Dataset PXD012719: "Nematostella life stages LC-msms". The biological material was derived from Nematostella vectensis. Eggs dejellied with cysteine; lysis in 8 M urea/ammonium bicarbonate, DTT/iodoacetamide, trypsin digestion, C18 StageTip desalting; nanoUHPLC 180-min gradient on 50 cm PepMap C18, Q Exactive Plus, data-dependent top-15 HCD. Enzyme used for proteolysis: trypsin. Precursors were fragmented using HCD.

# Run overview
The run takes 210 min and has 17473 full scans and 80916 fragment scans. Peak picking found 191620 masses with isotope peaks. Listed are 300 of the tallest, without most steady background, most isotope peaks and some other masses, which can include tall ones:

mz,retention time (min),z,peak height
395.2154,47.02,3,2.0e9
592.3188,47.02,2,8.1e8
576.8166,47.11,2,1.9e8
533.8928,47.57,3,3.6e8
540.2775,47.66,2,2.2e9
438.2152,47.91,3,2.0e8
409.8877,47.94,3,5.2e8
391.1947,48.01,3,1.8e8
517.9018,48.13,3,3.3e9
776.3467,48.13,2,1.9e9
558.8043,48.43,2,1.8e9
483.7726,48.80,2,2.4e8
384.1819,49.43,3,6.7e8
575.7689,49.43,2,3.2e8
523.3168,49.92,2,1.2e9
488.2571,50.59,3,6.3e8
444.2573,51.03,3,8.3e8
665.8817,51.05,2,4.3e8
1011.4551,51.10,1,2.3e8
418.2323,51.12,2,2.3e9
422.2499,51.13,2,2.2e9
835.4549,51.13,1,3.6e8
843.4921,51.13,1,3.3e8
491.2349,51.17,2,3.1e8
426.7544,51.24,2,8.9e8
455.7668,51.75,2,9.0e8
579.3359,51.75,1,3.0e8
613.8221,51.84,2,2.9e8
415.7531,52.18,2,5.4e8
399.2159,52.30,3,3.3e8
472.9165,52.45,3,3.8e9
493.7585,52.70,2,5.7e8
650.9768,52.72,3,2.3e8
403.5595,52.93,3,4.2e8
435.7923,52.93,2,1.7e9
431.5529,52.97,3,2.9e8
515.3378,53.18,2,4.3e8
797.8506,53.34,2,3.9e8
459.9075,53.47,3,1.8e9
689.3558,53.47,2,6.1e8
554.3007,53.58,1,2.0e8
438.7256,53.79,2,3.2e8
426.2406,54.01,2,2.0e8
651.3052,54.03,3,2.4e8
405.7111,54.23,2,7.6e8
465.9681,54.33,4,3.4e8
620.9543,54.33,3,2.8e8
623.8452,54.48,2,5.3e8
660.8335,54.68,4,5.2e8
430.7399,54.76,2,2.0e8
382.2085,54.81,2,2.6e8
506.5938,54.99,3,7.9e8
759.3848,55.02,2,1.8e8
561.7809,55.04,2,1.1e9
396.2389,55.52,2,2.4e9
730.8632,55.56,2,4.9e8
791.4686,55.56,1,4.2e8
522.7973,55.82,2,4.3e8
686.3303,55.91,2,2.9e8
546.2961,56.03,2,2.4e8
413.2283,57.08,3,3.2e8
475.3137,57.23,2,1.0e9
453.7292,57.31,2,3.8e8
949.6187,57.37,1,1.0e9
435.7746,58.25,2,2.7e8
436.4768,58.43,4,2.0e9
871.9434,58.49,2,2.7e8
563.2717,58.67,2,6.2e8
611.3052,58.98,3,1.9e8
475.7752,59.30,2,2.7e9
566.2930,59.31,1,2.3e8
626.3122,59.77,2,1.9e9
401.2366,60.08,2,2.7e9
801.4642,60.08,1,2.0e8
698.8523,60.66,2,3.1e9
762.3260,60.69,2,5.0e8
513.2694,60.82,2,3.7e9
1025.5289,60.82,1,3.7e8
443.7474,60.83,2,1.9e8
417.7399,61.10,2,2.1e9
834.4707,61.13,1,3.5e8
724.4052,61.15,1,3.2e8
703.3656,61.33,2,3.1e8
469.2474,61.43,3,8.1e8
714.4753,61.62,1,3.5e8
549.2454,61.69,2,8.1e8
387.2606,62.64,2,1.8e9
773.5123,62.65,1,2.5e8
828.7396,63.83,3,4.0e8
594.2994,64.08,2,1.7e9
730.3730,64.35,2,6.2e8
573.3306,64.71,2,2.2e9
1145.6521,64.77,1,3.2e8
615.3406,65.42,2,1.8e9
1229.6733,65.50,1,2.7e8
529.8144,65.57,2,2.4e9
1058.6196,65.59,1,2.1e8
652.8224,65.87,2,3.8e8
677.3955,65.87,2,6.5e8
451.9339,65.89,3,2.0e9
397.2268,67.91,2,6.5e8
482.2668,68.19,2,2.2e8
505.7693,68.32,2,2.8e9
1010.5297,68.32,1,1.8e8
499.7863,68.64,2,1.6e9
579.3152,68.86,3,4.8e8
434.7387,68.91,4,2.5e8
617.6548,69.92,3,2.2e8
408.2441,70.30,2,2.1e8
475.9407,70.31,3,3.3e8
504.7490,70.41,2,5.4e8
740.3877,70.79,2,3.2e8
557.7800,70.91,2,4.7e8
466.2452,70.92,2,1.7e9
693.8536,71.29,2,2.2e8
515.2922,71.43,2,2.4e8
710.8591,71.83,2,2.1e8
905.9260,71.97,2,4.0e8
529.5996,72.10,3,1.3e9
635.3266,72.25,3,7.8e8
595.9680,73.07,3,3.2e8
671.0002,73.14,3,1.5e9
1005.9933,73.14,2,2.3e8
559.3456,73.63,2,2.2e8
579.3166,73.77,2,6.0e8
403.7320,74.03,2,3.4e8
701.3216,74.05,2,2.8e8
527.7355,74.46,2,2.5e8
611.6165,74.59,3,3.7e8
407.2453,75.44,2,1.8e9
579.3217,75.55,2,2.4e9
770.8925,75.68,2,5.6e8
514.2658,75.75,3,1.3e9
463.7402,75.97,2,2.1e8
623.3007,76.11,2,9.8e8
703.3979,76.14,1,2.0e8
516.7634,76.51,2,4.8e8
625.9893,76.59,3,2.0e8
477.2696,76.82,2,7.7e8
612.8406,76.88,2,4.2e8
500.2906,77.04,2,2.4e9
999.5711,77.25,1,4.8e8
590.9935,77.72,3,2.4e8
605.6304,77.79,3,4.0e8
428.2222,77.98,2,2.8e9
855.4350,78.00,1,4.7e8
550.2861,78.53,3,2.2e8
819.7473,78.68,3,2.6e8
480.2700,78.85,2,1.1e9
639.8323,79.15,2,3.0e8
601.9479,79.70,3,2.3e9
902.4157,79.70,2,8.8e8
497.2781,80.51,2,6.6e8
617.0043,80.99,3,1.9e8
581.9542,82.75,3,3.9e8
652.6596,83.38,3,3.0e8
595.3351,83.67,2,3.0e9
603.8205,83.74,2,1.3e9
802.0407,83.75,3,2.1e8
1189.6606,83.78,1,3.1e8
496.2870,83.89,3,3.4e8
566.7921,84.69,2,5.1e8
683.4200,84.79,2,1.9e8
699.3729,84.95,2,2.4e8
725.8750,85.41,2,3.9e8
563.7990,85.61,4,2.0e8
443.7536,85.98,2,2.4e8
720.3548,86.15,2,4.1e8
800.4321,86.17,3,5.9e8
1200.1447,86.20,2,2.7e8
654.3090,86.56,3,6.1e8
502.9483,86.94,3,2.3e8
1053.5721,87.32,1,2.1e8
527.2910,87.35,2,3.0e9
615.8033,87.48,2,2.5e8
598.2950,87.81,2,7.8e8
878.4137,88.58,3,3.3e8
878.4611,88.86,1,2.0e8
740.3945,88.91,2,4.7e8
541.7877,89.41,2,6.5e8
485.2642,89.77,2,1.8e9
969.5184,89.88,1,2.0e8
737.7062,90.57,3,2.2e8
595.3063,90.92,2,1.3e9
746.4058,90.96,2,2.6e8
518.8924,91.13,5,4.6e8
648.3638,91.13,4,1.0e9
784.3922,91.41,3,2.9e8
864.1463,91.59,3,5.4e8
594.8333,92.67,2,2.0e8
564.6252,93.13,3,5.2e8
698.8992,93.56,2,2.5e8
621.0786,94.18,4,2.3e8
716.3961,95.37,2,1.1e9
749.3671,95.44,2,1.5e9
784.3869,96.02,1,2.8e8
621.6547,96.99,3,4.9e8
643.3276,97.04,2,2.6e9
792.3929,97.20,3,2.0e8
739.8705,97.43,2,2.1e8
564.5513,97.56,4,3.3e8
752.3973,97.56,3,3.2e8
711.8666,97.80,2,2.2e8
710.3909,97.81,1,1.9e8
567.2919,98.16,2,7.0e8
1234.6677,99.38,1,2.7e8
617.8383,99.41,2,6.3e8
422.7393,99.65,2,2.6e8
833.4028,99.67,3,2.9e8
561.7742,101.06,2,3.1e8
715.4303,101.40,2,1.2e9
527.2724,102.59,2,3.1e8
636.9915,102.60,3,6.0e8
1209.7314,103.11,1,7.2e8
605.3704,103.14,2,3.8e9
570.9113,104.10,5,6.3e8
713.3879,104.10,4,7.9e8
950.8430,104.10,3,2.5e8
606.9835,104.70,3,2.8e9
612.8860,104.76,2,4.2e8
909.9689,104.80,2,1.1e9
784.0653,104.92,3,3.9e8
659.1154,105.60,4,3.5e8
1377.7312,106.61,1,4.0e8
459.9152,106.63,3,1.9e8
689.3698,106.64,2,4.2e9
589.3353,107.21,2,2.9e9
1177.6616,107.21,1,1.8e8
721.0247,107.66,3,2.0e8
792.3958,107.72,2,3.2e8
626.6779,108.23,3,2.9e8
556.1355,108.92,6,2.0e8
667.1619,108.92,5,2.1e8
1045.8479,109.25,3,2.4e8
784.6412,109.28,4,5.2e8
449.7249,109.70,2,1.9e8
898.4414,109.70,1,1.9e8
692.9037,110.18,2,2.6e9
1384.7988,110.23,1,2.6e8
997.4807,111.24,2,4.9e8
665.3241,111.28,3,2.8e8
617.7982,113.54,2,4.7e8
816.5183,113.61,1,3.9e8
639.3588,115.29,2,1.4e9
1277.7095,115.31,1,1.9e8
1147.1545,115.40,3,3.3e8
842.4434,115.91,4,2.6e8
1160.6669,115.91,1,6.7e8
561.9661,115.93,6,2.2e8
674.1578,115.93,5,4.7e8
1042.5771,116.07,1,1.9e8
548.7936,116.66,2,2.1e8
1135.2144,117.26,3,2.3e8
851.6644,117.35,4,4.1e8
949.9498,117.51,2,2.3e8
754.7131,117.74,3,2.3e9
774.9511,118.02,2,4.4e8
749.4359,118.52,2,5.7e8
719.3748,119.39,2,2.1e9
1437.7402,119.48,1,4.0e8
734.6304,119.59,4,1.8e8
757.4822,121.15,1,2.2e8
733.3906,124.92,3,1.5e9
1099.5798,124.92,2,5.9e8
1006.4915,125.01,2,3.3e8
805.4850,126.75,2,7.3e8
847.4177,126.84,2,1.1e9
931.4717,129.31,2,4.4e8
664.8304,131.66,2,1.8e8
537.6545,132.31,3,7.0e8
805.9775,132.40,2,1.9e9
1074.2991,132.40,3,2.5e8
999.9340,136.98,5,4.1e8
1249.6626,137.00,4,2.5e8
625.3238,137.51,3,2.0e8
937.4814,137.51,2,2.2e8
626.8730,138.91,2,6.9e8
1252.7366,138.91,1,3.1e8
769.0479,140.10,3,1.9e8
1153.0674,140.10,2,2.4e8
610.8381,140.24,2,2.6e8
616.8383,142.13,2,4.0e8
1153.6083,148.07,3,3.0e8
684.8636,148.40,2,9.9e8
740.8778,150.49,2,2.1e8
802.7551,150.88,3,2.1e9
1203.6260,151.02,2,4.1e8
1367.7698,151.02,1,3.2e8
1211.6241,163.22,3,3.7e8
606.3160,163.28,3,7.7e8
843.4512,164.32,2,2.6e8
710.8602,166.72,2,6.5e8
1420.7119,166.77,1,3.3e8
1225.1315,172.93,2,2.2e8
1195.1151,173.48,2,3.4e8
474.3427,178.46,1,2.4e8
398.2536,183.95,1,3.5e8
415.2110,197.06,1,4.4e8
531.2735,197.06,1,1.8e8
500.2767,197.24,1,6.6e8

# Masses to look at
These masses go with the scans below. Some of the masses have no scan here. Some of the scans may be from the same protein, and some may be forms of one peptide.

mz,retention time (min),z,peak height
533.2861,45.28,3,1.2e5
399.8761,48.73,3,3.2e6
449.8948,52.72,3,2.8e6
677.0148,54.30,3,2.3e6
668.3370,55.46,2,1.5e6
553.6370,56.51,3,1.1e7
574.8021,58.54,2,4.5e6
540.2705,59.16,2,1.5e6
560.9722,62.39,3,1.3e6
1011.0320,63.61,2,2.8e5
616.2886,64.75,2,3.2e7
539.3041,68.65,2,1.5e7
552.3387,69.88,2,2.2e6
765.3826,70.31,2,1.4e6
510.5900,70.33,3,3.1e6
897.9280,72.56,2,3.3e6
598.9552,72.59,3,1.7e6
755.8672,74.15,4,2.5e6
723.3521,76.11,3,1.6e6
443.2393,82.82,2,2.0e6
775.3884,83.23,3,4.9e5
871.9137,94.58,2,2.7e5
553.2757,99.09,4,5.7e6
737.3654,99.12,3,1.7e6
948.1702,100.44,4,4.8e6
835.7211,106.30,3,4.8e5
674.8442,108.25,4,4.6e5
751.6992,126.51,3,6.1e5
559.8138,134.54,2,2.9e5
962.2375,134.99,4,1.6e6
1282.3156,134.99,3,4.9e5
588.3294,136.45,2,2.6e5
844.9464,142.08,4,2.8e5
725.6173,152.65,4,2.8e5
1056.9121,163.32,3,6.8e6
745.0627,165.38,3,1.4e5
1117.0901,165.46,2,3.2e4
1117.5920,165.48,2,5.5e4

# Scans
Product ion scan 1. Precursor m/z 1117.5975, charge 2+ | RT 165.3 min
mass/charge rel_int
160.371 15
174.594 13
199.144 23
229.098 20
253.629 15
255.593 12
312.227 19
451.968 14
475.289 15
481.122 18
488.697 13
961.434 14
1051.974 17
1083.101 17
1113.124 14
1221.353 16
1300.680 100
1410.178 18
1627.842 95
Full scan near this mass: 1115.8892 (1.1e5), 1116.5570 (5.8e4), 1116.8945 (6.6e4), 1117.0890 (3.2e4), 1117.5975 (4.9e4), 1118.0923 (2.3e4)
Ranking:
- VVIYMPMVPQAVIAMLAC[Carbamidomethyl]AR selected as M+1 (0.90)
Protein: Acyl-CoA synthetase short-chain family member 3, mitochondrial (NEMVEDRAFT_v1g158601, A7RH51)
Peak identities: 199.144 [b2], 229.098 [int. MP], 312.227 [b3], 475.289 [b4], 1300.680 [y12], 1627.842 [y15]

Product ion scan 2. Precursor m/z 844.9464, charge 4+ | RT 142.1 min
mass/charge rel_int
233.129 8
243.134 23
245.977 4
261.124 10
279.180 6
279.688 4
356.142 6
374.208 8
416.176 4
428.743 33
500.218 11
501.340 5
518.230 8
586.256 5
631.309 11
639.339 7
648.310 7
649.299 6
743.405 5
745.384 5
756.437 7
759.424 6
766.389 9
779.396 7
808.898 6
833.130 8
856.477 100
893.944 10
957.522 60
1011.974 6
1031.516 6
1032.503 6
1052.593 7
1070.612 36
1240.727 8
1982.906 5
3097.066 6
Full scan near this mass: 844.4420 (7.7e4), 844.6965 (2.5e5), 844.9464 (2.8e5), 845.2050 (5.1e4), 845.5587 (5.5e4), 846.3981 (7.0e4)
Ranking:
- EIYPYILQQC[Carbamidomethyl]KPVMEELGILTPEELGLAK selected as M+2 (0.80)
- something else (0.20)
Protein: Cytochrome c oxidase subunit 5A, mitochondrial (NEMVEDRAFT_v1g175253, A7SX99), if the peptide is right
Peak identities: 233.129 [int. YP-CO], 243.134 [b2], 261.124 [int. YP], 374.208 [int. IYP], 428.743 [y8(2+)], 501.340 [y5], 586.256 [int. PVMEE], 639.339 [int. PEELGL], 648.310 [b5-H2O], 743.405 [int. PYILQQ], 759.424 [y7], 779.396 [b6], 856.477 [y8], 957.522 [y9], 1052.593 [y10-H2O], 1070.612 [y10]

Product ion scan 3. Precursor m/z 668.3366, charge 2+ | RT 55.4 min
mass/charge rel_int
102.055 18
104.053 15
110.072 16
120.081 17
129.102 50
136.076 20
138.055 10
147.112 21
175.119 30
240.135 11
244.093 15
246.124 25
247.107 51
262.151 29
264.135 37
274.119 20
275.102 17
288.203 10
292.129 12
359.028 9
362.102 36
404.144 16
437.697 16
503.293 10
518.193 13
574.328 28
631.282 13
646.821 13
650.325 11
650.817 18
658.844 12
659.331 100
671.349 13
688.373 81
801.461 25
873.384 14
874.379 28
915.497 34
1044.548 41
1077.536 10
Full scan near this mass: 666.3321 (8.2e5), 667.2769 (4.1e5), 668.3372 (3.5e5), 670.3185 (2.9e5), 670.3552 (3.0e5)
Ranking:
- QYENINANTIR (0.99)
Protein: Uncharacterized protein (NEMVEDRAFT_v1g107943, A7S7M6)
Peak identities: 102.055 [Imm-E], 136.076 [Imm-Y], 175.119 [y1], 244.093 [int. EN], 264.135 [a2], 274.119 [b2-H2O], 275.102 [b2-NH3], 288.203 [y2], 292.129 [b2], 404.144 [b3-NH3], 503.293 [y4], 518.193 [b4-NH3], 574.328 [y5], 659.331 [precursor-H2O(2+)], 671.349 [y6-NH3], 688.373 [y6], 801.461 [y7], 915.497 [y8], 1044.548 [y9]

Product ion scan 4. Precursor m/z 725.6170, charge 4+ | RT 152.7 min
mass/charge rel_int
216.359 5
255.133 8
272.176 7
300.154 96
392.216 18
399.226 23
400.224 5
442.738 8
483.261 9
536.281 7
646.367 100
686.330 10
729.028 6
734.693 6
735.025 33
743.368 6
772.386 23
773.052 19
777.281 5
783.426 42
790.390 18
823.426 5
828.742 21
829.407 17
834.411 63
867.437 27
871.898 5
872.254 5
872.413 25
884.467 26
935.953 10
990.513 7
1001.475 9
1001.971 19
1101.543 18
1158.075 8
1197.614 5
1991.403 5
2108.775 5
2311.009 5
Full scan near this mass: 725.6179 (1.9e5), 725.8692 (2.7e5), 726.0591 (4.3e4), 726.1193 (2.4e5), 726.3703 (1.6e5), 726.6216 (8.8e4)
Ranking:
- DALVWLSLMKEELGDEWTHPNLFR (0.90)
Protein: Deoxyribose-phosphate aldolase (NEMVEDRAFT_v1g235129, A7S9A2)
Peak identities: 300.154 [b3], 392.216 [y6(2+)], 399.226 [b4], 442.738 [y7(2+)], 646.367 [y5], 686.330 [y11(2+)], 734.693 [y18(3+)], 772.386 [y19(3+)], 783.426 [y6], 834.411 [y20(3+)], 867.437 [y21(3+)], 871.898 [y14(2+)], 884.467 [y7], 935.953 [y15(2+)], 1001.475 [y16(2+)], 1001.971 [y16(2+) isotope], 1101.543 [y18(2+)], 1158.075 [y19(2+)]

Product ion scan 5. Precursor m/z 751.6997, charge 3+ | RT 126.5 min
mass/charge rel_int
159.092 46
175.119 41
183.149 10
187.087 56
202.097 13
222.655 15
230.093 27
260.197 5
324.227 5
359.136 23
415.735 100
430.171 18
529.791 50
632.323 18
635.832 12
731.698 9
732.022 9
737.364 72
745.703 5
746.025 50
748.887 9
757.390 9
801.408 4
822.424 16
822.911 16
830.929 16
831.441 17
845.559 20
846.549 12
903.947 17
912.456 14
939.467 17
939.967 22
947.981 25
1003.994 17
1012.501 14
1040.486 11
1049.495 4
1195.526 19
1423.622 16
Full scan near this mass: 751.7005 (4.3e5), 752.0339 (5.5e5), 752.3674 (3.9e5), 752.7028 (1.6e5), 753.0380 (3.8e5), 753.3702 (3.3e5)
Ranking:
- [Carbamyl]-WEAYFSRPDIDAWELRR (0.90)
Protein: Cytochrome c oxidase subunit 5A, mitochondrial (NEMVEDRAFT_v1g175253, A7SX99)
Peak identities: 159.092 [Imm-W], 175.119 [y1], 202.097 [a1], 222.655 [y3(2+)], 230.093 [b1], 359.136 [b2], 415.735 [y6(2+)], 430.171 [b3], 529.791 [y8(2+)], 632.323 [y15(3+)], 635.832 [y10(2+)], 745.703 [precursor-H2O(3+)], 746.025 [precursor-NH3(3+)], 748.887 [y12-NH3(2+)], 757.390 [y12(2+)], 822.424 [y13-NH3(2+)], 830.929 [y13(2+)], 903.947 [y14-NH3(2+)], 912.456 [y14(2+)], 939.467 [y15-NH3(2+)], 939.967 [y15-NH3(2+) isotope], 947.981 [y15(2+)], 1003.994 [y16-NH3(2+)], 1012.501 [y16(2+)], 1195.526 [b9], 1423.622 [b11]

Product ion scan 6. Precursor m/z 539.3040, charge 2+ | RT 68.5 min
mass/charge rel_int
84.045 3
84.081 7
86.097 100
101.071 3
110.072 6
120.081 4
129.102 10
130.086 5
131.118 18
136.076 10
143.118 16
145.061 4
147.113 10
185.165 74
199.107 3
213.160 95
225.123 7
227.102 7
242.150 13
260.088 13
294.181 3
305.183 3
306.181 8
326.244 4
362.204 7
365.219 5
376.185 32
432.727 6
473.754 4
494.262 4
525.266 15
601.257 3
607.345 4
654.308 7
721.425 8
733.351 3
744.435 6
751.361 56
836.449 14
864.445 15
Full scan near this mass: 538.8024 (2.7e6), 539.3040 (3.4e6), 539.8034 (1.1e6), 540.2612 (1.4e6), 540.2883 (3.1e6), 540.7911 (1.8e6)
Ranking:
- LQTQLEAFK (0.90)
Protein: Dynactin subunit 2 (NEMVEDRAFT_v1g242304, A7S251)
Peak identities: 84.045 [Imm-E-H2O], 84.081 [Imm-K-NH3], 86.097 [Imm-L/I], 101.071 [Imm-Q], 120.081 [Imm-F], 129.102 [y1-H2O], 130.086 [y1-NH3], 147.113 [y1], 225.123 [b2-NH3], 242.150 [b2], 294.181 [y2], 365.219 [y3], 473.754 [y8-H2O(2+)], 494.262 [y4], 607.345 [y5], 836.449 [y7]

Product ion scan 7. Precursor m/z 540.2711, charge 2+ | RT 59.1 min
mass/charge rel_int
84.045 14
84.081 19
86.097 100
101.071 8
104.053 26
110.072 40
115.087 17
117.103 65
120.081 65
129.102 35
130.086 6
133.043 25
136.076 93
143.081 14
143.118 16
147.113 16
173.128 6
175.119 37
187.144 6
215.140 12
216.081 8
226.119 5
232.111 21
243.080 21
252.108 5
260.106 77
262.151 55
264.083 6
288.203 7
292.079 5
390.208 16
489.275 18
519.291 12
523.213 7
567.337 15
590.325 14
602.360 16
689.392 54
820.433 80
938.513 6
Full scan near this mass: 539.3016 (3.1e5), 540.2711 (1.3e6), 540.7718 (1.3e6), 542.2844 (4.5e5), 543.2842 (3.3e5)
Ranking:
- VC[Carbamidomethyl]MSLVQSR (0.99)
Protein: 26S proteasome non-ATPase regulatory subunit 1 (NEMVEDRAFT_v1g193603, A7SUA4)
Peak identities: 84.045 [Imm-Q-NH3], 86.097 [Imm-L/I], 101.071 [Imm-Q], 104.053 [Imm-M], 133.043 [Imm-C(cam)], 175.119 [y1], 232.111 [a2], 260.106 [b2], 262.151 [y2], 264.083 [int. C[Carbamidomethyl]M-CO], 292.079 [int. C[Carbamidomethyl]M], 390.208 [y3], 489.275 [y4], 602.360 [y5], 689.392 [y6], 820.433 [y7]

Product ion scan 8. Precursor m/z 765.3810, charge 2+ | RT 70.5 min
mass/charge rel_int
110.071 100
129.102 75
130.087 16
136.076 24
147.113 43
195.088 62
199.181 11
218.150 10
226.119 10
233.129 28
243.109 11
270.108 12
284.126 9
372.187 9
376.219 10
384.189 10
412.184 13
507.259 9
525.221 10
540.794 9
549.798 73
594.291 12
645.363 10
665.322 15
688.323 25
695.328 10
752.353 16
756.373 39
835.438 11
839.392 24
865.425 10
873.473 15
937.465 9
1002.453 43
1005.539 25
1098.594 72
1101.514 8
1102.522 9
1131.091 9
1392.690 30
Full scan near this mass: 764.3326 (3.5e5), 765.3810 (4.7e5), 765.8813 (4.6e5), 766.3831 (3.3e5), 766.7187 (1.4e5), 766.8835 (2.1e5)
Ranking:
- HGGC[Carbamidomethyl]LGLGLASMGTAK (0.99)
Protein: 26S proteasome non-ATPase regulatory subunit 1 (NEMVEDRAFT_v1g193603, A7SUA4)
Peak identities: 110.071 [Imm-H], 129.102 [y1-H2O], 130.087 [y1-NH3], 147.113 [y1], 195.088 [b2], 218.150 [y2], 376.219 [y4], 507.259 [y5], 525.221 [b5], 594.291 [y6], 665.322 [y7], 695.328 [b7], 752.353 [b8], 756.373 [precursor-H2O(2+)], 835.438 [y9], 865.425 [b9], 1005.539 [y11], 1392.690 [y15]
Another precursor seems to contribute: GDPYPQEVAATVQR (2+, m/z 765.88): 270.108 [b3], 645.363 [y6], 873.473 [y8], 1098.594 [y10]

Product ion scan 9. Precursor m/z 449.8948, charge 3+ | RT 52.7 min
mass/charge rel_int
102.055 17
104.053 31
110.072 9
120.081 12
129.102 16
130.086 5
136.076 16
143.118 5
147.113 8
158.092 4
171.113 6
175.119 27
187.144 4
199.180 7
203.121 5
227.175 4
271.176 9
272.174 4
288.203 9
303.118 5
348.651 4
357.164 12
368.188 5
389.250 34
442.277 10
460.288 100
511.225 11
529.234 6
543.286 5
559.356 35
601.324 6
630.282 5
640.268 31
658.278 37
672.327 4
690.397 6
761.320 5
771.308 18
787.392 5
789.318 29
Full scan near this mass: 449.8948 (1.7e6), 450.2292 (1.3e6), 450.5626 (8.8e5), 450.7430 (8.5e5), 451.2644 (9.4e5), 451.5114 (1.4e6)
Ranking:
- ENREEMVATLR (0.99)
Protein: Uncharacterized protein (NEMVEDRAFT_v1g208419, A7S8I0)
Peak identities: 102.055 [a1], 104.053 [Imm-M], 143.118 [int. VA-CO], 158.092 [y1-NH3], 171.113 [int. VA], 175.119 [y1], 271.176 [y2-NH3], 288.203 [y2], 389.250 [y3], 442.277 [y4-H2O], 460.288 [y4], 511.225 [b4-H2O], 529.234 [b4], 559.356 [y5], 630.282 [a5], 640.268 [b5-H2O], 658.278 [b5], 690.397 [y6], 761.320 [a6], 771.308 [b6-H2O], 789.318 [b6]

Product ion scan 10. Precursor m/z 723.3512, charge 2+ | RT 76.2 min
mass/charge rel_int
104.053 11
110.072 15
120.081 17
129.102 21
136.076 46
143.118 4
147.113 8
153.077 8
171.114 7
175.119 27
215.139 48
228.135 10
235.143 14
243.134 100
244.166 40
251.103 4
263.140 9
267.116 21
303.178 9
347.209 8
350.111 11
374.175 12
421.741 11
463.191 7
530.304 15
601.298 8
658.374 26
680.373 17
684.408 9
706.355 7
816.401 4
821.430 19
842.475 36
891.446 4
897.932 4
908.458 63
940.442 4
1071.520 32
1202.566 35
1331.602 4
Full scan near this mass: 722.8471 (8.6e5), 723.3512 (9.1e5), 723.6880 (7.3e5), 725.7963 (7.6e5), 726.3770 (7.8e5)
Ranking:
- IEMYSYQNLQR selected as M+1 (0.99)
Protein: Acyl-CoA synthetase short-chain family member 3, mitochondrial (NEMVEDRAFT_v1g158601, A7RH51)
Peak identities: 104.053 [Imm-M], 136.076 [Imm-Y], 175.119 [y1], 215.139 [a2], 228.135 [int. NL], 243.134 [b2], 251.103 [int. YS], 303.178 [y2], 374.175 [b3], 530.304 [y4], 658.374 [y5], 821.430 [y6], 891.446 [y7-NH3], 908.458 [y7], 1071.520 [y8], 1202.566 [y9], 1331.602 [y10]

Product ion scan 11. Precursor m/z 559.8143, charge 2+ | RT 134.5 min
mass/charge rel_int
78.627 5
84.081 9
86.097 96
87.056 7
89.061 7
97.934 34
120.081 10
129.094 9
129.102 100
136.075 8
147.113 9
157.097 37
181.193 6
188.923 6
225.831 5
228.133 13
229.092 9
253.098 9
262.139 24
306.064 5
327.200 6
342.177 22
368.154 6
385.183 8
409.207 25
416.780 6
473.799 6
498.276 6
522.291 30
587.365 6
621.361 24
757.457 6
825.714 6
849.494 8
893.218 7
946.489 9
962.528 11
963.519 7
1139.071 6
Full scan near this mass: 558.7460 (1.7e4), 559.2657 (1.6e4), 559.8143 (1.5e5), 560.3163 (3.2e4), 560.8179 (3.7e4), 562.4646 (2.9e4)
Ranking:
- [Carbamyl]-LNNLVLFDK (0.85)
- something else (0.15)
Protein: 40S ribosomal protein S25 (NEMVEDRAFT_v1g190935, A7SKY1)
Peak identities: 84.081 [Imm-K-NH3], 86.097 [Imm-L/I], 87.056 [Imm-N], 120.081 [Imm-F], 129.102 [a1], 147.113 [y1], 157.097 [b1], 228.133 [int. NL], 229.092 [int. NN], 262.139 [y2], 327.200 [int. NLV], 342.177 [int. NNL], 368.154 [b3-NH3], 385.183 [b3], 409.207 [y3], 522.291 [y4], 621.361 [y5], 962.528 [y8]

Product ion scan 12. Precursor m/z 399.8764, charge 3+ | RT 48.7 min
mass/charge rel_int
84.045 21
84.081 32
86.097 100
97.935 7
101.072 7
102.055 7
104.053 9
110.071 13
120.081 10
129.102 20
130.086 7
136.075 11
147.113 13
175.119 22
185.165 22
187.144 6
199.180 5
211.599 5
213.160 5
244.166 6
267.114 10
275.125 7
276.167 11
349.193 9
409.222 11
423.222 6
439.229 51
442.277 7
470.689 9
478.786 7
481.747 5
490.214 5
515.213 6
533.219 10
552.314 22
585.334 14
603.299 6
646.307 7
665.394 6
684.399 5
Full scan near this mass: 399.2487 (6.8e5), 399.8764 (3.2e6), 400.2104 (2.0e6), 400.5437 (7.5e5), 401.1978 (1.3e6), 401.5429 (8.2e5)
Ranking:
- [Carbamyl]-HHSQLIYTR (0.45)
- something else (0.55)
Protein: 40S ribosomal protein S25 (NEMVEDRAFT_v1g190935, A7SKY1), if the peptide is right
Peak identities: 84.045 [Imm-Q-NH3], 86.097 [Imm-L/I], 101.072 [Imm-Q], 110.071 [Imm-H], 136.075 [Imm-Y], 175.119 [y1], 267.114 [b4(2+)], 276.167 [y2], 439.229 [y3], 515.213 [b4-H2O], 533.219 [b4], 552.314 [y4], 646.307 [b5], 665.394 [y5]

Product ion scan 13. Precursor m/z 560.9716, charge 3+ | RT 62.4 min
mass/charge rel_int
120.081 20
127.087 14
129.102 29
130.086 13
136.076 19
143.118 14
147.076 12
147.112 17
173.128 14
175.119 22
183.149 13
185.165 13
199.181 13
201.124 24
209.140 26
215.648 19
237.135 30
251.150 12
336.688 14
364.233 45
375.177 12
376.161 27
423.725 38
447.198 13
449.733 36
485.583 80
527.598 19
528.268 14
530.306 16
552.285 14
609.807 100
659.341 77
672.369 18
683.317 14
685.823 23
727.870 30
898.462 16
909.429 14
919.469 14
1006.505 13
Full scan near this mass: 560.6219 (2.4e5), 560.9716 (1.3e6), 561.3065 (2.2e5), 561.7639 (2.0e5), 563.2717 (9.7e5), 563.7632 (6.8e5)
Ranking:
- LLHVAVSDVSDDVRR (0.90)
Protein: 26S proteasome non-ATPase regulatory subunit 1 (NEMVEDRAFT_v1g193603, A7SUA4)
Peak identities: 175.119 [y1], 199.181 [a2], 215.648 [y3(2+)], 364.233 [b3], 423.725 [y7(2+)], 485.583 [y13(3+)], 609.807 [y11(2+)], 659.341 [y12(2+)], 727.870 [y13(2+)]

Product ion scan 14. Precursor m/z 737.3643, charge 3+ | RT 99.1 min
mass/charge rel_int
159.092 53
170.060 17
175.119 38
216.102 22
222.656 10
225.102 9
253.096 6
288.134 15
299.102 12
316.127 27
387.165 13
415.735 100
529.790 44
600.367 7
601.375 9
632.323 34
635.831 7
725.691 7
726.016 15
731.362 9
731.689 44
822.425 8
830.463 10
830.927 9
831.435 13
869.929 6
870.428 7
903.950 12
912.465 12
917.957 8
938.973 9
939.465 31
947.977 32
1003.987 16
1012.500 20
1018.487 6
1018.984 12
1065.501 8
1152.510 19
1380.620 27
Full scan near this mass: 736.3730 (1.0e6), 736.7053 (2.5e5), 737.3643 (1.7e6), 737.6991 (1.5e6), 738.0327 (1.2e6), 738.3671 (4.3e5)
Compared with scan 5, this peptide measures about 43.01 Da lighter. The peaks in common include that scan's y6(2+), y8(2+), y10(2+), y13(2+), y14(2+), y15(2+), y15(3+) and y16(2+). Moved by the same mass: that scan's b2 to 316.127, b3 to 387.165, b9 to 1152.510, b11 to 1380.620.
Ranking:
- WEAYFSRPDIDAWELRR (0.99)
Protein: Cytochrome c oxidase subunit 5A, mitochondrial (NEMVEDRAFT_v1g175253, A7SX99)
Peak identities: 159.092 [Imm-W], 175.119 [y1], 222.656 [y3(2+)], 288.134 [a2], 316.127 [b2], 387.165 [b3], 415.735 [y6(2+)], 529.790 [y8(2+)], 632.323 [y15(3+)], 635.831 [y10(2+)], 731.362 [precursor-H2O(3+)], 731.689 [precursor-NH3(3+)], 822.425 [y13-NH3(2+)], 830.463 [y6], 830.927 [y13(2+)], 831.435 [y13(2+) isotope], 903.950 [y14-NH3(2+)], 912.465 [y14(2+)], 938.973 [y15-H2O(2+)], 939.465 [y15-NH3(2+)], 947.977 [y15(2+)], 1003.987 [y16-NH3(2+)], 1012.500 [y16(2+)], 1018.487 [b16(2+)], 1018.984 [b16(2+) isotope], 1152.510 [b9], 1380.620 [b11]

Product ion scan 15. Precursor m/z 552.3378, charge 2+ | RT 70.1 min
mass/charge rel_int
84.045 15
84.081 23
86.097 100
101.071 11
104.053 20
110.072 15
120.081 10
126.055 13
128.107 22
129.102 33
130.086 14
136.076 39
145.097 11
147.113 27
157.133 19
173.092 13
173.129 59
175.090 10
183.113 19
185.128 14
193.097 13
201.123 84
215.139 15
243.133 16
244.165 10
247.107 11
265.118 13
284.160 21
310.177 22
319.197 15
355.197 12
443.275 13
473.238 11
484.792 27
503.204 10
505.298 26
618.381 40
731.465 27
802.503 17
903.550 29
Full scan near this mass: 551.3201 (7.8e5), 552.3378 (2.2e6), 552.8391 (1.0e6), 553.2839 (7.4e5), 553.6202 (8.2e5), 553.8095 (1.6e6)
Ranking:
- VTTAILSVTAK (0.99)
Protein: 26S proteasome non-ATPase regulatory subunit 1 (NEMVEDRAFT_v1g193603, A7SUA4)
Peak identities: 84.081 [Imm-K-NH3], 86.097 [Imm-L/I], 129.102 [y1-H2O], 130.086 [y1-NH3], 145.097 [int. TA-CO], 147.113 [y1], 157.133 [int. AI-CO], 173.092 [int. TA], 173.129 [a2], 183.113 [b2-H2O], 185.128 [int. AI], 201.123 [b2], 284.160 [b3-H2O], 319.197 [y3], 355.197 [b4-H2O], 443.275 [y9-H2O(2+)], 505.298 [y5], 618.381 [y6], 731.465 [y7], 802.503 [y8], 903.550 [y9]

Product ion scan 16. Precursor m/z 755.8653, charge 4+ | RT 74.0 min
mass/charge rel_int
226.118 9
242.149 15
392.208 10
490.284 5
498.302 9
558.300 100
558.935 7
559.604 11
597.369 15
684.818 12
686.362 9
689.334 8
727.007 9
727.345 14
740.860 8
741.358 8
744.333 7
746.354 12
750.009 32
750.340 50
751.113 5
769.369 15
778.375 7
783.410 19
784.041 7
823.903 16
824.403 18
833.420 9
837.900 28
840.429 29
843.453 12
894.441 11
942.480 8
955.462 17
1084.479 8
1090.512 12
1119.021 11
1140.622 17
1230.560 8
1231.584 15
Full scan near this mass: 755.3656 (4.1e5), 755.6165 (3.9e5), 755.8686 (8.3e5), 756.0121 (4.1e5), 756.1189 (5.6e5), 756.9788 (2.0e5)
Ranking:
- RIEVVC[Carbamidomethyl]ANC[Carbamidomethyl]GAHLGHLFEDGPQPTGQR selected as M+2 (0.99)
Protein: Peptide-methionine (R)-S-oxide reductase (NEMVEDRAFT_v1g90236, A7RQQ7)
Peak identities: 226.118 [int. PQ], 392.208 [y7(2+)], 498.302 [b4], 558.300 [y5], 558.935 [b15(3+)], 597.369 [b5], 686.362 [y6], 727.007 [b19(3+)], 727.345 [b19(3+) isotope], 740.860 [b13(2+)], 741.358 [y13(2+)], 751.113 [precursor-NH3(4+)], 769.369 [b14(2+)], 778.375 [b21(3+)], 783.410 [y7], 837.900 [b15(2+)], 840.429 [y8], 894.441 [b16(2+)], 942.480 [b8], 955.462 [y9], 1230.560 [b11]

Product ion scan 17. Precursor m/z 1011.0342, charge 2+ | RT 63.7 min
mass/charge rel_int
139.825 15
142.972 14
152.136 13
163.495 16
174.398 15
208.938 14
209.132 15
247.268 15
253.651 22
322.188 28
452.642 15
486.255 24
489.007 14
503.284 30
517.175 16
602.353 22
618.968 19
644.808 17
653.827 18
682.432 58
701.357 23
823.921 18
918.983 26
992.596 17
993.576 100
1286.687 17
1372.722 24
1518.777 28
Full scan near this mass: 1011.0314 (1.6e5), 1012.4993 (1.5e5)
Ranking:
- ALHQQASHFGQTLVQLDK (0.90)
Protein: Dynactin subunit 2 (NEMVEDRAFT_v1g242304, A7S251)
Peak identities: 322.188 [b3], 486.255 [y4-NH3], 503.284 [y4], 602.353 [y5], 644.808 [b12-H2O(2+)], 653.827 [b12(2+)], 701.357 [b13-H2O(2+)], 823.921 [b15(2+)], 918.983 [y16(2+)], 1372.722 [y12], 1518.777 [b14]

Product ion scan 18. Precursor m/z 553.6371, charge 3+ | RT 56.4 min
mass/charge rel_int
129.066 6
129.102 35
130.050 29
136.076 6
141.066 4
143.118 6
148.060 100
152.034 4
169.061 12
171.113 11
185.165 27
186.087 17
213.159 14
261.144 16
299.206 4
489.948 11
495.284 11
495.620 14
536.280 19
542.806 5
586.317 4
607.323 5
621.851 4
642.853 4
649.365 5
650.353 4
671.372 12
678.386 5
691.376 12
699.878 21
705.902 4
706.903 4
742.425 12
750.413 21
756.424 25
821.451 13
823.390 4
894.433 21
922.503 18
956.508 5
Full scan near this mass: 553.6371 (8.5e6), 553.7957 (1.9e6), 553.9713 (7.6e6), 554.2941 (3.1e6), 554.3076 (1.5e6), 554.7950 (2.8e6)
Ranking: unknown

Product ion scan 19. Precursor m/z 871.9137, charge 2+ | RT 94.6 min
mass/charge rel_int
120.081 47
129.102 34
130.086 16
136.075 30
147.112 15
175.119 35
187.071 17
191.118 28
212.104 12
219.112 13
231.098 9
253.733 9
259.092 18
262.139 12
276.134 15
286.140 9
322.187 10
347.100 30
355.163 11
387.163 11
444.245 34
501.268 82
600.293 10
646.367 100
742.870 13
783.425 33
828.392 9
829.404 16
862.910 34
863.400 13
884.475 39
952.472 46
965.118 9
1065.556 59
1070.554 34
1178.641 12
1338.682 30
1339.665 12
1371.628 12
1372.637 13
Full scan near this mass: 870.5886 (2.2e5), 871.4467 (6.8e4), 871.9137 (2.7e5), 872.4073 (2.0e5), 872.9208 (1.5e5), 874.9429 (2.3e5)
Against scan 4, the neutral mass is about 1156.63 Da lighter. The peaks in common include scan 4's y5, y6 and y7.
Ranking:
- EELGDEWTHPNLFR (0.99)
Protein: Deoxyribose-phosphate aldolase (NEMVEDRAFT_v1g235129, A7S9A2)
Peak identities: 120.081 [Imm-F], 175.119 [y1], 212.104 [int. PN], 231.098 [a2], 259.092 [b2], 286.140 [int. LGD], 322.187 [y2], 646.367 [y5], 742.870 [y12(2+)], 783.425 [y6], 862.910 [precursor-H2O(2+)], 863.400 [precursor-NH3(2+)], 884.475 [y7], 1070.554 [y8]

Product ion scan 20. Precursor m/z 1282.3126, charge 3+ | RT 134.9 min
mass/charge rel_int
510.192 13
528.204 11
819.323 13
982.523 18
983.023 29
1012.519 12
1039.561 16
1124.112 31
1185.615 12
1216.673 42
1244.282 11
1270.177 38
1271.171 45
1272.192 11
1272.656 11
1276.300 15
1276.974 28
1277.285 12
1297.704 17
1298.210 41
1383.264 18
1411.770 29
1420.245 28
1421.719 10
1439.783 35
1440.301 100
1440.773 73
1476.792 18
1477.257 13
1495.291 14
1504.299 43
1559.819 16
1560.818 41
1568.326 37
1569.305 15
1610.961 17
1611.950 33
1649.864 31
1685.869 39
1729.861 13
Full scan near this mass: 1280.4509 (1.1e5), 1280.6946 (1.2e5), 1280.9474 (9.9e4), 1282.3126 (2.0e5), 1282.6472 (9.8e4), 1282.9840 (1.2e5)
Ranking:
- DGTGGSAYQEGGGLYALGLIHVNHGGNITEYLLQQLK selected as M+1 (0.60)
- something else (0.40)
Protein: 26S proteasome non-ATPase regulatory subunit 1 (NEMVEDRAFT_v1g193603, A7SUA4), if the peptide is right
Peak identities: 528.204 [b7-H2O], 819.323 [b9-H2O], 982.523 [y17(2+)], 983.023 [y17(2+) isotope], 1124.112 [y20(2+)], 1276.300 [precursor-NH3(3+)], 1297.704 [y23(2+)], 1298.210 [y23(2+) isotope], 1439.783 [y27(2+)], 1476.792 [y13], 1495.291 [y28-H2O(2+)], 1504.299 [y28(2+)], 1559.819 [y29-NH3(2+)], 1568.326 [y29(2+)], 1649.864 [y30(2+)]

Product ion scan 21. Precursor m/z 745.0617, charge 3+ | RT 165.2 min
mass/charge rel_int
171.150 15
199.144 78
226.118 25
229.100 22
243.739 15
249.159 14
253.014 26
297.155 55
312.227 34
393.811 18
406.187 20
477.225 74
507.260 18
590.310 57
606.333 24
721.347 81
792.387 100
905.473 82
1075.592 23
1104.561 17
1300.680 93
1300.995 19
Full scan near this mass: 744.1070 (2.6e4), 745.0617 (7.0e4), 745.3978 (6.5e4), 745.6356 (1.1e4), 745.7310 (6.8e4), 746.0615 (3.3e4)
Ranking:
- VVIYMPMVPQAVIAMLAC[Carbamidomethyl]AR (0.99)
Protein: Acyl-CoA synthetase short-chain family member 3, mitochondrial (NEMVEDRAFT_v1g158601, A7RH51)
Peak identities: 171.150 [a2], 199.144 [b2], 226.118 [int. PQ], 229.100 [int. MP], 297.155 [int. PQA], 312.227 [b3], 406.187 [y3], 477.225 [y4], 590.310 [y5], 606.333 [b5], 721.347 [y6], 792.387 [y7], 905.473 [y8], 1300.680 [y12]

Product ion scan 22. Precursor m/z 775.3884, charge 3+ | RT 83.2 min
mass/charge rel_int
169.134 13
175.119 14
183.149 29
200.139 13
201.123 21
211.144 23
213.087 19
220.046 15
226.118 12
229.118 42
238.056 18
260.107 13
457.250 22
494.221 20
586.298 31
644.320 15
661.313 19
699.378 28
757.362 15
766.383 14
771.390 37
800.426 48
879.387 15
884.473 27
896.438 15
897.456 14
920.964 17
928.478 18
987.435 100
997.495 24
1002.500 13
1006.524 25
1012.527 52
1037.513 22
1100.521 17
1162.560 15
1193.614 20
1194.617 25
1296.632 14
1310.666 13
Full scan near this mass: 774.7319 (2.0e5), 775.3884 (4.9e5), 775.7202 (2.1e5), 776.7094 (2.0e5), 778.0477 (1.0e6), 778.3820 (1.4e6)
Ranking:
- VEIDKPEPEPDFQTLENPAR (0.90)
Protein: 26S proteasome non-ATPase regulatory subunit 1 (NEMVEDRAFT_v1g193603, A7SUA4)
Peak identities: 175.119 [y1], 201.123 [a2], 229.118 [b2], 457.250 [y4], 586.298 [y5], 644.320 [y11(2+)], 699.378 [y6], 757.362 [y13(2+)], 800.426 [y7], 928.478 [y8], 1037.513 [b9]

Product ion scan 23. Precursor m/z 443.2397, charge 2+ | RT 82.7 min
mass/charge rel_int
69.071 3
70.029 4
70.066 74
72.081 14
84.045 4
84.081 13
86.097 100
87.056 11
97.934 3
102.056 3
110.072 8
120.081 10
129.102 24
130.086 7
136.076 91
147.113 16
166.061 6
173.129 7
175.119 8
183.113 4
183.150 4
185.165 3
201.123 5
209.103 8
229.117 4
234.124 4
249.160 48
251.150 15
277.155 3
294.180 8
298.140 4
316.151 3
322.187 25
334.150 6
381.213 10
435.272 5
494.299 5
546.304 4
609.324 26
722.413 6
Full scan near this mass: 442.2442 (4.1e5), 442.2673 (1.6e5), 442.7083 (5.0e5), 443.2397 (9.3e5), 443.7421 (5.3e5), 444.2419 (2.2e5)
Ranking:
- YDLSLFK (0.65)
- something else (0.35)
Protein: PX domain-containing protein (NEMVEDRAFT_v1g162324, A7RSZ1), if the peptide is right
Peak identities: 84.081 [Imm-K-NH3], 86.097 [Imm-L/I], 120.081 [Imm-F], 129.102 [y1-H2O], 130.086 [y1-NH3], 136.076 [Imm-Y], 147.113 [y1], 173.129 [int. LS-CO], 183.113 [int. LS-H2O], 201.123 [int. LS], 229.117 [int. DL], 277.155 [y2-NH3], 294.180 [y2], 298.140 [int. DLS-H2O], 316.151 [int. DLS], 494.299 [y4], 722.413 [y6]

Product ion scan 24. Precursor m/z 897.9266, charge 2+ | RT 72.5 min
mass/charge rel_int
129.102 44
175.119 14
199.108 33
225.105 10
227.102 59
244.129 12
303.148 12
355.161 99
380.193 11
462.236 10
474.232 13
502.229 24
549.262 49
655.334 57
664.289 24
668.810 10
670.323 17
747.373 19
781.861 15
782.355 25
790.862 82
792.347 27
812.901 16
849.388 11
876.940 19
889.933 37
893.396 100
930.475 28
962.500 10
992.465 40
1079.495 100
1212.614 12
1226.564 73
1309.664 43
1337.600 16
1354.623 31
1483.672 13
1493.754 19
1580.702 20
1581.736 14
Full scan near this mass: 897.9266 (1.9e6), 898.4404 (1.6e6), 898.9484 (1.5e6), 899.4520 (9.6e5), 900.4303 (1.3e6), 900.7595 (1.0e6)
Ranking:
- LTPEQFSVTQDSGTER (0.99)
Protein: Peptide-methionine (R)-S-oxide reductase (NEMVEDRAFT_v1g90236, A7RQQ7)
Peak identities: 175.119 [y1], 199.108 [int. TP], 227.102 [int. PE], 355.161 [int. PEQ], 462.236 [int. QFSV], 502.229 [int. PEQF], 549.262 [y5], 664.289 [y6], 668.810 [y12-H2O(2+)], 781.861 [y14-H2O(2+)], 782.355 [y14-NH3(2+)], 790.862 [y14(2+)], 792.347 [y7], 893.396 [y8], 992.465 [y9], 1079.495 [y10], 1226.564 [y11], 1337.600 [y12-NH3], 1354.623 [y12], 1483.672 [y13]

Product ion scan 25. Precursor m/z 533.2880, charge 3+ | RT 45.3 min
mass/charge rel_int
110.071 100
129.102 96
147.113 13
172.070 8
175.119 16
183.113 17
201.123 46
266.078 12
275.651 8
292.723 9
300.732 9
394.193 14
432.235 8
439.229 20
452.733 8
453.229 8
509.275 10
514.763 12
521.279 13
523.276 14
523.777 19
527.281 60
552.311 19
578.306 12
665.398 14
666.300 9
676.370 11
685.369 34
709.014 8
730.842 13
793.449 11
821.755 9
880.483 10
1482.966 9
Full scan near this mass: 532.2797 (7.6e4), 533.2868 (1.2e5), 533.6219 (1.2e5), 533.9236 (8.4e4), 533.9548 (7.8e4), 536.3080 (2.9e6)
Ranking:
- EVSKHHSQLIYTR (0.99)
Protein: 40S ribosomal protein S25 (NEMVEDRAFT_v1g190935, A7SKY1)
Peak identities: 110.071 [Imm-H], 175.119 [y1], 201.123 [a2], 394.193 [b7-H2O(2+)], 432.235 [y7-NH3(2+)], 439.229 [y3], 509.275 [y8(2+)], 514.763 [b9-H2O(2+)], 523.777 [b9(2+)], 527.281 [precursor-H2O(3+)], 552.311 [y4], 665.398 [y5], 676.370 [y11-H2O(2+)], 685.369 [y11(2+)], 793.449 [y6], 880.483 [y7]

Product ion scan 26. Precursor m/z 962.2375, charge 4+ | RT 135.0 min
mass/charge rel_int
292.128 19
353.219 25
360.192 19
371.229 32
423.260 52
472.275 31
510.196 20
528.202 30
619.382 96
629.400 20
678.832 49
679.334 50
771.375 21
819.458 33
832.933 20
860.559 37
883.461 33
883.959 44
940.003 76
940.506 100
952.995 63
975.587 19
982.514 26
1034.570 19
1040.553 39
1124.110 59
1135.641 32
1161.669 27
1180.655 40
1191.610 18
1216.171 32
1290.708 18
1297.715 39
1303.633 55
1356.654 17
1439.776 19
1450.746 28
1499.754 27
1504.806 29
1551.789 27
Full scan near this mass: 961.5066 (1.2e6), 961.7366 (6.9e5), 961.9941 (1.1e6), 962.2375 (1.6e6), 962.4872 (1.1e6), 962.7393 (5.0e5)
Ranking:
- DGTGGSAYQEGGGLYALGLIHVNHGGNITEYLLQQLK selected as M+2 (0.85)
- something else (0.15)
Protein: 26S proteasome non-ATPase regulatory subunit 1 (NEMVEDRAFT_v1g193603, A7SUA4)
Peak identities: 371.229 [y3-NH3], 528.202 [b7-H2O], 629.400 [y5], 982.514 [y17(2+)], 1034.570 [y8], 1124.110 [y20(2+)], 1135.641 [y9], 1180.655 [y21(2+)], 1216.171 [y22(2+)], 1297.715 [y23(2+)], 1439.776 [y27(2+)]

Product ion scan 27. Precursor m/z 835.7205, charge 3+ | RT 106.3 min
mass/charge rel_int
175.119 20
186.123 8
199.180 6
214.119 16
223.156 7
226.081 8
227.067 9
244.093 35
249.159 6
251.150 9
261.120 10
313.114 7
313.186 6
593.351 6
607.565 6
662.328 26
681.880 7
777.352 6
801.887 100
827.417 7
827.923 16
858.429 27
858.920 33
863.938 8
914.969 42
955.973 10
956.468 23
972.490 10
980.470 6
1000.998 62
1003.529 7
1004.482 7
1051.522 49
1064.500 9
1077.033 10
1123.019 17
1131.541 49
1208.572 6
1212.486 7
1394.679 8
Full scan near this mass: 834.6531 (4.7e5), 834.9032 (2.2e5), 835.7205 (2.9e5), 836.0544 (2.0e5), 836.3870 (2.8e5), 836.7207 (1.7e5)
Ranking:
- DQC[Carbamidomethyl]TGDIIPGRDITWDQVMER (0.99)
Protein: Acyl-CoA synthetase short-chain family member 3, mitochondrial (NEMVEDRAFT_v1g158601, A7RH51)
Peak identities: 175.119 [y1], 226.081 [b2-H2O], 227.067 [b2-NH3], 244.093 [b2], 662.328 [y5], 777.352 [y6], 801.887 [y13(2+)], 858.429 [y14(2+)], 914.969 [y15(2+)], 972.490 [y16(2+)], 1000.998 [y17(2+)], 1051.522 [y18(2+)], 1064.500 [y8], 1123.019 [y19-NH3(2+)], 1131.541 [y19(2+)]

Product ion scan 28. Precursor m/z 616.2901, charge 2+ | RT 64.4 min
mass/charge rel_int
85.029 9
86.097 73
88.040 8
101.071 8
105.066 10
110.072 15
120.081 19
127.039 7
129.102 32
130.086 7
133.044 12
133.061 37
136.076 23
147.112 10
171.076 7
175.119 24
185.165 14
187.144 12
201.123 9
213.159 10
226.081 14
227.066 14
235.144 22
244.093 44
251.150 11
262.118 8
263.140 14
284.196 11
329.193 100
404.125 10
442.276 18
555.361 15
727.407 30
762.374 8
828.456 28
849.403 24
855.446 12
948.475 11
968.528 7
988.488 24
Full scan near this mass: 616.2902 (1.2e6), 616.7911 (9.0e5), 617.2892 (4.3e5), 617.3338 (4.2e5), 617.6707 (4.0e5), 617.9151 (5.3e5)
Ranking:
- DQC[Carbamidomethyl]TGDIIPGR (0.99)
Protein: Acyl-CoA synthetase short-chain family member 3, mitochondrial (NEMVEDRAFT_v1g158601, A7RH51)
Peak identities: 86.097 [Imm-L/I], 88.040 [a1], 101.071 [Imm-Q], 133.044 [Imm-C(cam)], 175.119 [y1], 226.081 [b2-H2O], 227.066 [b2-NH3], 244.093 [b2], 329.193 [y3], 404.125 [b3], 442.276 [y4], 555.361 [y5], 727.407 [y7], 828.456 [y8], 988.488 [y9]

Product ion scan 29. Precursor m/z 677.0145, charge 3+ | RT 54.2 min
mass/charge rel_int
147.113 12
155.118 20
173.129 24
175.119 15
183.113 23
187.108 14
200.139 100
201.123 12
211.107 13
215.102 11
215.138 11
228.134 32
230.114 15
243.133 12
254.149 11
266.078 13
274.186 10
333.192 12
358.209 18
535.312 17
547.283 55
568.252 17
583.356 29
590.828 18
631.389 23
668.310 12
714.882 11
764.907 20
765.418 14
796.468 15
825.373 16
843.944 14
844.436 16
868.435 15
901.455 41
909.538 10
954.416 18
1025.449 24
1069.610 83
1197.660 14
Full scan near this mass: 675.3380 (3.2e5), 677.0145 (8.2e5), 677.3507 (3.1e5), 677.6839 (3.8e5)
Ranking:
- NLDSATTEQPNNISQIKR (0.90)
Protein: Cytosolic purine 5'-nucleotidase (NEMVEDRAFT_v1g179376, A7RLG5)
Peak identities: 173.129 [int. IS-CO], 175.119 [y1], 183.113 [int. IS-H2O], 200.139 [a2], 201.123 [int. IS], 211.107 [b2-NH3], 228.134 [b2], 535.312 [y9(2+)], 590.828 [y10-NH3(2+)], 631.389 [y5], 764.907 [y13(2+)], 843.944 [y15(2+)], 901.455 [y16(2+)], 1069.610 [y9], 1197.660 [y10]

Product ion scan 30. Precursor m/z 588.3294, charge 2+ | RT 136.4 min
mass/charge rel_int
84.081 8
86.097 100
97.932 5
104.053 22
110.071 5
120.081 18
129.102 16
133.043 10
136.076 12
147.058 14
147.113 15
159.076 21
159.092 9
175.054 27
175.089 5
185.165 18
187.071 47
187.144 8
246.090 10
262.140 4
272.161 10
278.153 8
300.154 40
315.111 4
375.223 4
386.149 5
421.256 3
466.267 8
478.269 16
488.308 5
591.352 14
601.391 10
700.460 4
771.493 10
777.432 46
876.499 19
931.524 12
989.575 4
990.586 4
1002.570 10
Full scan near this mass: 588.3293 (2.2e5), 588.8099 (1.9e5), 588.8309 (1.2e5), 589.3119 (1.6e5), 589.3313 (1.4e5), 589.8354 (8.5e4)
Ranking:
- DALVWLSLMK (0.99)
Protein: Deoxyribose-phosphate aldolase (NEMVEDRAFT_v1g235129, A7S9A2)
Peak identities: 84.081 [Imm-K-NH3], 86.097 [Imm-L/I], 104.053 [Imm-M], 129.102 [y1-H2O], 147.113 [y1], 159.076 [a2], 159.092 [Imm-W], 187.071 [b2], 272.161 [a3], 278.153 [y2], 300.154 [b3], 478.269 [y4], 591.352 [y5], 777.432 [y6], 876.499 [y7], 989.575 [y8], 990.586 [y8 isotope]

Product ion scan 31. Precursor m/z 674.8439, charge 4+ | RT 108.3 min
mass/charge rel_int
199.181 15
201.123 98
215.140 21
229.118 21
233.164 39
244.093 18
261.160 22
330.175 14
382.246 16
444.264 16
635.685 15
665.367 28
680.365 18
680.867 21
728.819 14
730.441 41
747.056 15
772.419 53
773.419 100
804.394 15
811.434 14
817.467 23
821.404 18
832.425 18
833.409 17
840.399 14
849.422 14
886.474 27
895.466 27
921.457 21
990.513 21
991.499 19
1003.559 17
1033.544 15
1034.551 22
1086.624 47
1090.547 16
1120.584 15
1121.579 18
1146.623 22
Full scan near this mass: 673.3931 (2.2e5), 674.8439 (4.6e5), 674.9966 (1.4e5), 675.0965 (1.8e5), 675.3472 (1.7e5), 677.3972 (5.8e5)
Ranking:
- SLEEGMMKPSFVVDAAC[Carbamidomethyl]IGLKDGIK selected as M+1 (0.90)
Protein: Acyl-CoA synthetase short-chain family member 3, mitochondrial (NEMVEDRAFT_v1g158601, A7RH51)
Peak identities: 201.123 [b2], 680.365 [y13(2+)], 680.867 [y13(2+) isotope], 730.441 [y7], 832.425 [y23(3+)], 886.474 [y17-H2O(2+)], 895.466 [y17(2+)], 1003.559 [y9], 1090.547 [y20(2+)]

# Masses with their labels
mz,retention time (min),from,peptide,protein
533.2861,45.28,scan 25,EVSKHHSQLIYTR,40S ribosomal protein S25 (A7SKY1)
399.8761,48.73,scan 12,[Carbamyl]-HHSQLIYTR (only a guess),"40S ribosomal protein S25 (A7SKY1), if the peptide is right"
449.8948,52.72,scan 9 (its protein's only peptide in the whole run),ENREEMVATLR,Uncharacterized protein (A7S8I0) (rests on one peptide)
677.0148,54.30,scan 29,NLDSATTEQPNNISQIKR,Cytosolic purine 5'-nucleotidase (A7RLG5)
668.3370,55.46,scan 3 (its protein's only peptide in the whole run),QYENINANTIR,Uncharacterized protein (A7S7M6) (rests on one peptide)
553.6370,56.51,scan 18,unknown,-
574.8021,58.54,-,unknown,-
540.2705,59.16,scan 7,VC[Carbamidomethyl]MSLVQSR,26S proteasome non-ATPase regulatory subunit 1 (A7SUA4)
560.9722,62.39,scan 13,LLHVAVSDVSDDVRR,26S proteasome non-ATPase regulatory subunit 1 (A7SUA4)
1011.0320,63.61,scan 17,ALHQQASHFGQTLVQLDK,Dynactin subunit 2 (A7S251)
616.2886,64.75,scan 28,DQC[Carbamidomethyl]TGDIIPGR,"Acyl-CoA synthetase short-chain family member 3, mitochondrial (A7RH51)"
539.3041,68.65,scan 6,LQTQLEAFK,Dynactin subunit 2 (A7S251)
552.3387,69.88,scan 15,VTTAILSVTAK,26S proteasome non-ATPase regulatory subunit 1 (A7SUA4)
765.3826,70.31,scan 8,HGGC[Carbamidomethyl]LGLGLASMGTAK,26S proteasome non-ATPase regulatory subunit 1 (A7SUA4)
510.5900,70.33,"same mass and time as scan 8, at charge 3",HGGC[Carbamidomethyl]LGLGLASMGTAK,26S proteasome non-ATPase regulatory subunit 1 (A7SUA4)
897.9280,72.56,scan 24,LTPEQFSVTQDSGTER,Peptide-methionine (R)-S-oxide reductase (A7RQQ7)
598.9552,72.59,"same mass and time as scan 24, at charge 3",LTPEQFSVTQDSGTER,Peptide-methionine (R)-S-oxide reductase (A7RQQ7)
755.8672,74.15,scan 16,RIEVVC[Carbamidomethyl]ANC[Carbamidomethyl]GAHLGHLFEDGPQPTGQR selected as M+2,Peptide-methionine (R)-S-oxide reductase (A7RQQ7)
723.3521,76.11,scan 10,IEMYSYQNLQR selected as M+1,"Acyl-CoA synthetase short-chain family member 3, mitochondrial (A7RH51)"
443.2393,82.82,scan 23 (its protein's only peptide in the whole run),YDLSLFK (uncertain),"PX domain-containing protein (A7RSZ1), if the peptide is right (rests on one peptide)"
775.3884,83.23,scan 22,VEIDKPEPEPDFQTLENPAR,26S proteasome non-ATPase regulatory subunit 1 (A7SUA4)
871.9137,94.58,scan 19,EELGDEWTHPNLFR,Deoxyribose-phosphate aldolase (A7S9A2)
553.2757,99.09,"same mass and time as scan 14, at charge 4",WEAYFSRPDIDAWELRR,"Cytochrome c oxidase subunit 5A, mitochondrial (A7SX99)"
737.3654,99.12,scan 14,WEAYFSRPDIDAWELRR,"Cytochrome c oxidase subunit 5A, mitochondrial (A7SX99)"
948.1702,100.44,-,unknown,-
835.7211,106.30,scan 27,DQC[Carbamidomethyl]TGDIIPGRDITWDQVMER,"Acyl-CoA synthetase short-chain family member 3, mitochondrial (A7RH51)"
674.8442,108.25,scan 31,SLEEGMMKPSFVVDAAC[Carbamidomethyl]IGLKDGIK selected as M+1,"Acyl-CoA synthetase short-chain family member 3, mitochondrial (A7RH51)"
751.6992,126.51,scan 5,[Carbamyl]-WEAYFSRPDIDAWELRR,"Cytochrome c oxidase subunit 5A, mitochondrial (A7SX99)"
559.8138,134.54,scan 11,[Carbamyl]-LNNLVLFDK,40S ribosomal protein S25 (A7SKY1)
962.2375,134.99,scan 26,DGTGGSAYQEGGGLYALGLIHVNHGGNITEYLLQQLK selected as M+2,26S proteasome non-ATPase regulatory subunit 1 (A7SUA4)
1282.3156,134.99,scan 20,DGTGGSAYQEGGGLYALGLIHVNHGGNITEYLLQQLK selected as M+1 (uncertain),"26S proteasome non-ATPase regulatory subunit 1 (A7SUA4), if the peptide is right"
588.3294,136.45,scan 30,DALVWLSLMK,Deoxyribose-phosphate aldolase (A7S9A2)
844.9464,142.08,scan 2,EIYPYILQQC[Carbamidomethyl]KPVMEELGILTPEELGLAK selected as M+2 (uncertain),"Cytochrome c oxidase subunit 5A, mitochondrial (A7SX99), if the peptide is right"
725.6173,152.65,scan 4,DALVWLSLMKEELGDEWTHPNLFR,Deoxyribose-phosphate aldolase (A7S9A2)
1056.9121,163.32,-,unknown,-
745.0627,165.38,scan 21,VVIYMPMVPQAVIAMLAC[Carbamidomethyl]AR,"Acyl-CoA synthetase short-chain family member 3, mitochondrial (A7RH51)"
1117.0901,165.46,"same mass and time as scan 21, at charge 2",VVIYMPMVPQAVIAMLAC[Carbamidomethyl]AR,"Acyl-CoA synthetase short-chain family member 3, mitochondrial (A7RH51)"
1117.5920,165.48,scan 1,VVIYMPMVPQAVIAMLAC[Carbamidomethyl]AR selected as M+1,"Acyl-CoA synthetase short-chain family member 3, mitochondrial (A7RH51)"

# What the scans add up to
- Scans 1, 10, 21, 27, 28 and 31: 5 peptides of Acyl-CoA synthetase short-chain family member 3, mitochondrial (NEMVEDRAFT_v1g158601, A7RH51). These scans cover residues 136-146, 166-185, 253-273 and 564-588 of its 696 residues.
- Scans 4, 19 and 30: 3 peptides of Deoxyribose-phosphate aldolase (NEMVEDRAFT_v1g235129, A7S9A2). These scans cover residues 267-290 of its 321 residues.
- Scans 6 and 17: 2 peptides of Dynactin subunit 2 (NEMVEDRAFT_v1g242304, A7S251). These scans cover residues 176-184 and 335-352 of its 403 residues.
- Scans 7, 8, 13, 15, 22 and 26: 6 peptides of 26S proteasome non-ATPase regulatory subunit 1 (NEMVEDRAFT_v1g193603, A7SUA4). These scans cover residues 185-193, 440-476, 485-500, 612-626, 838-848 and 908-927 of its 1002 residues. Scan 20 may belong here too.
- Scans 11 and 25: 2 peptides of 40S ribosomal protein S25 (NEMVEDRAFT_v1g190935, A7SKY1). These scans cover residues 42-50 and 97-109 of its 116 residues. Scan 12 may belong here too.
- Scans 16 and 24: 2 peptides of Peptide-methionine (R)-S-oxide reductase (NEMVEDRAFT_v1g90236, A7RQQ7). These scans cover residues 10-25 and 86-112 of its 125 residues.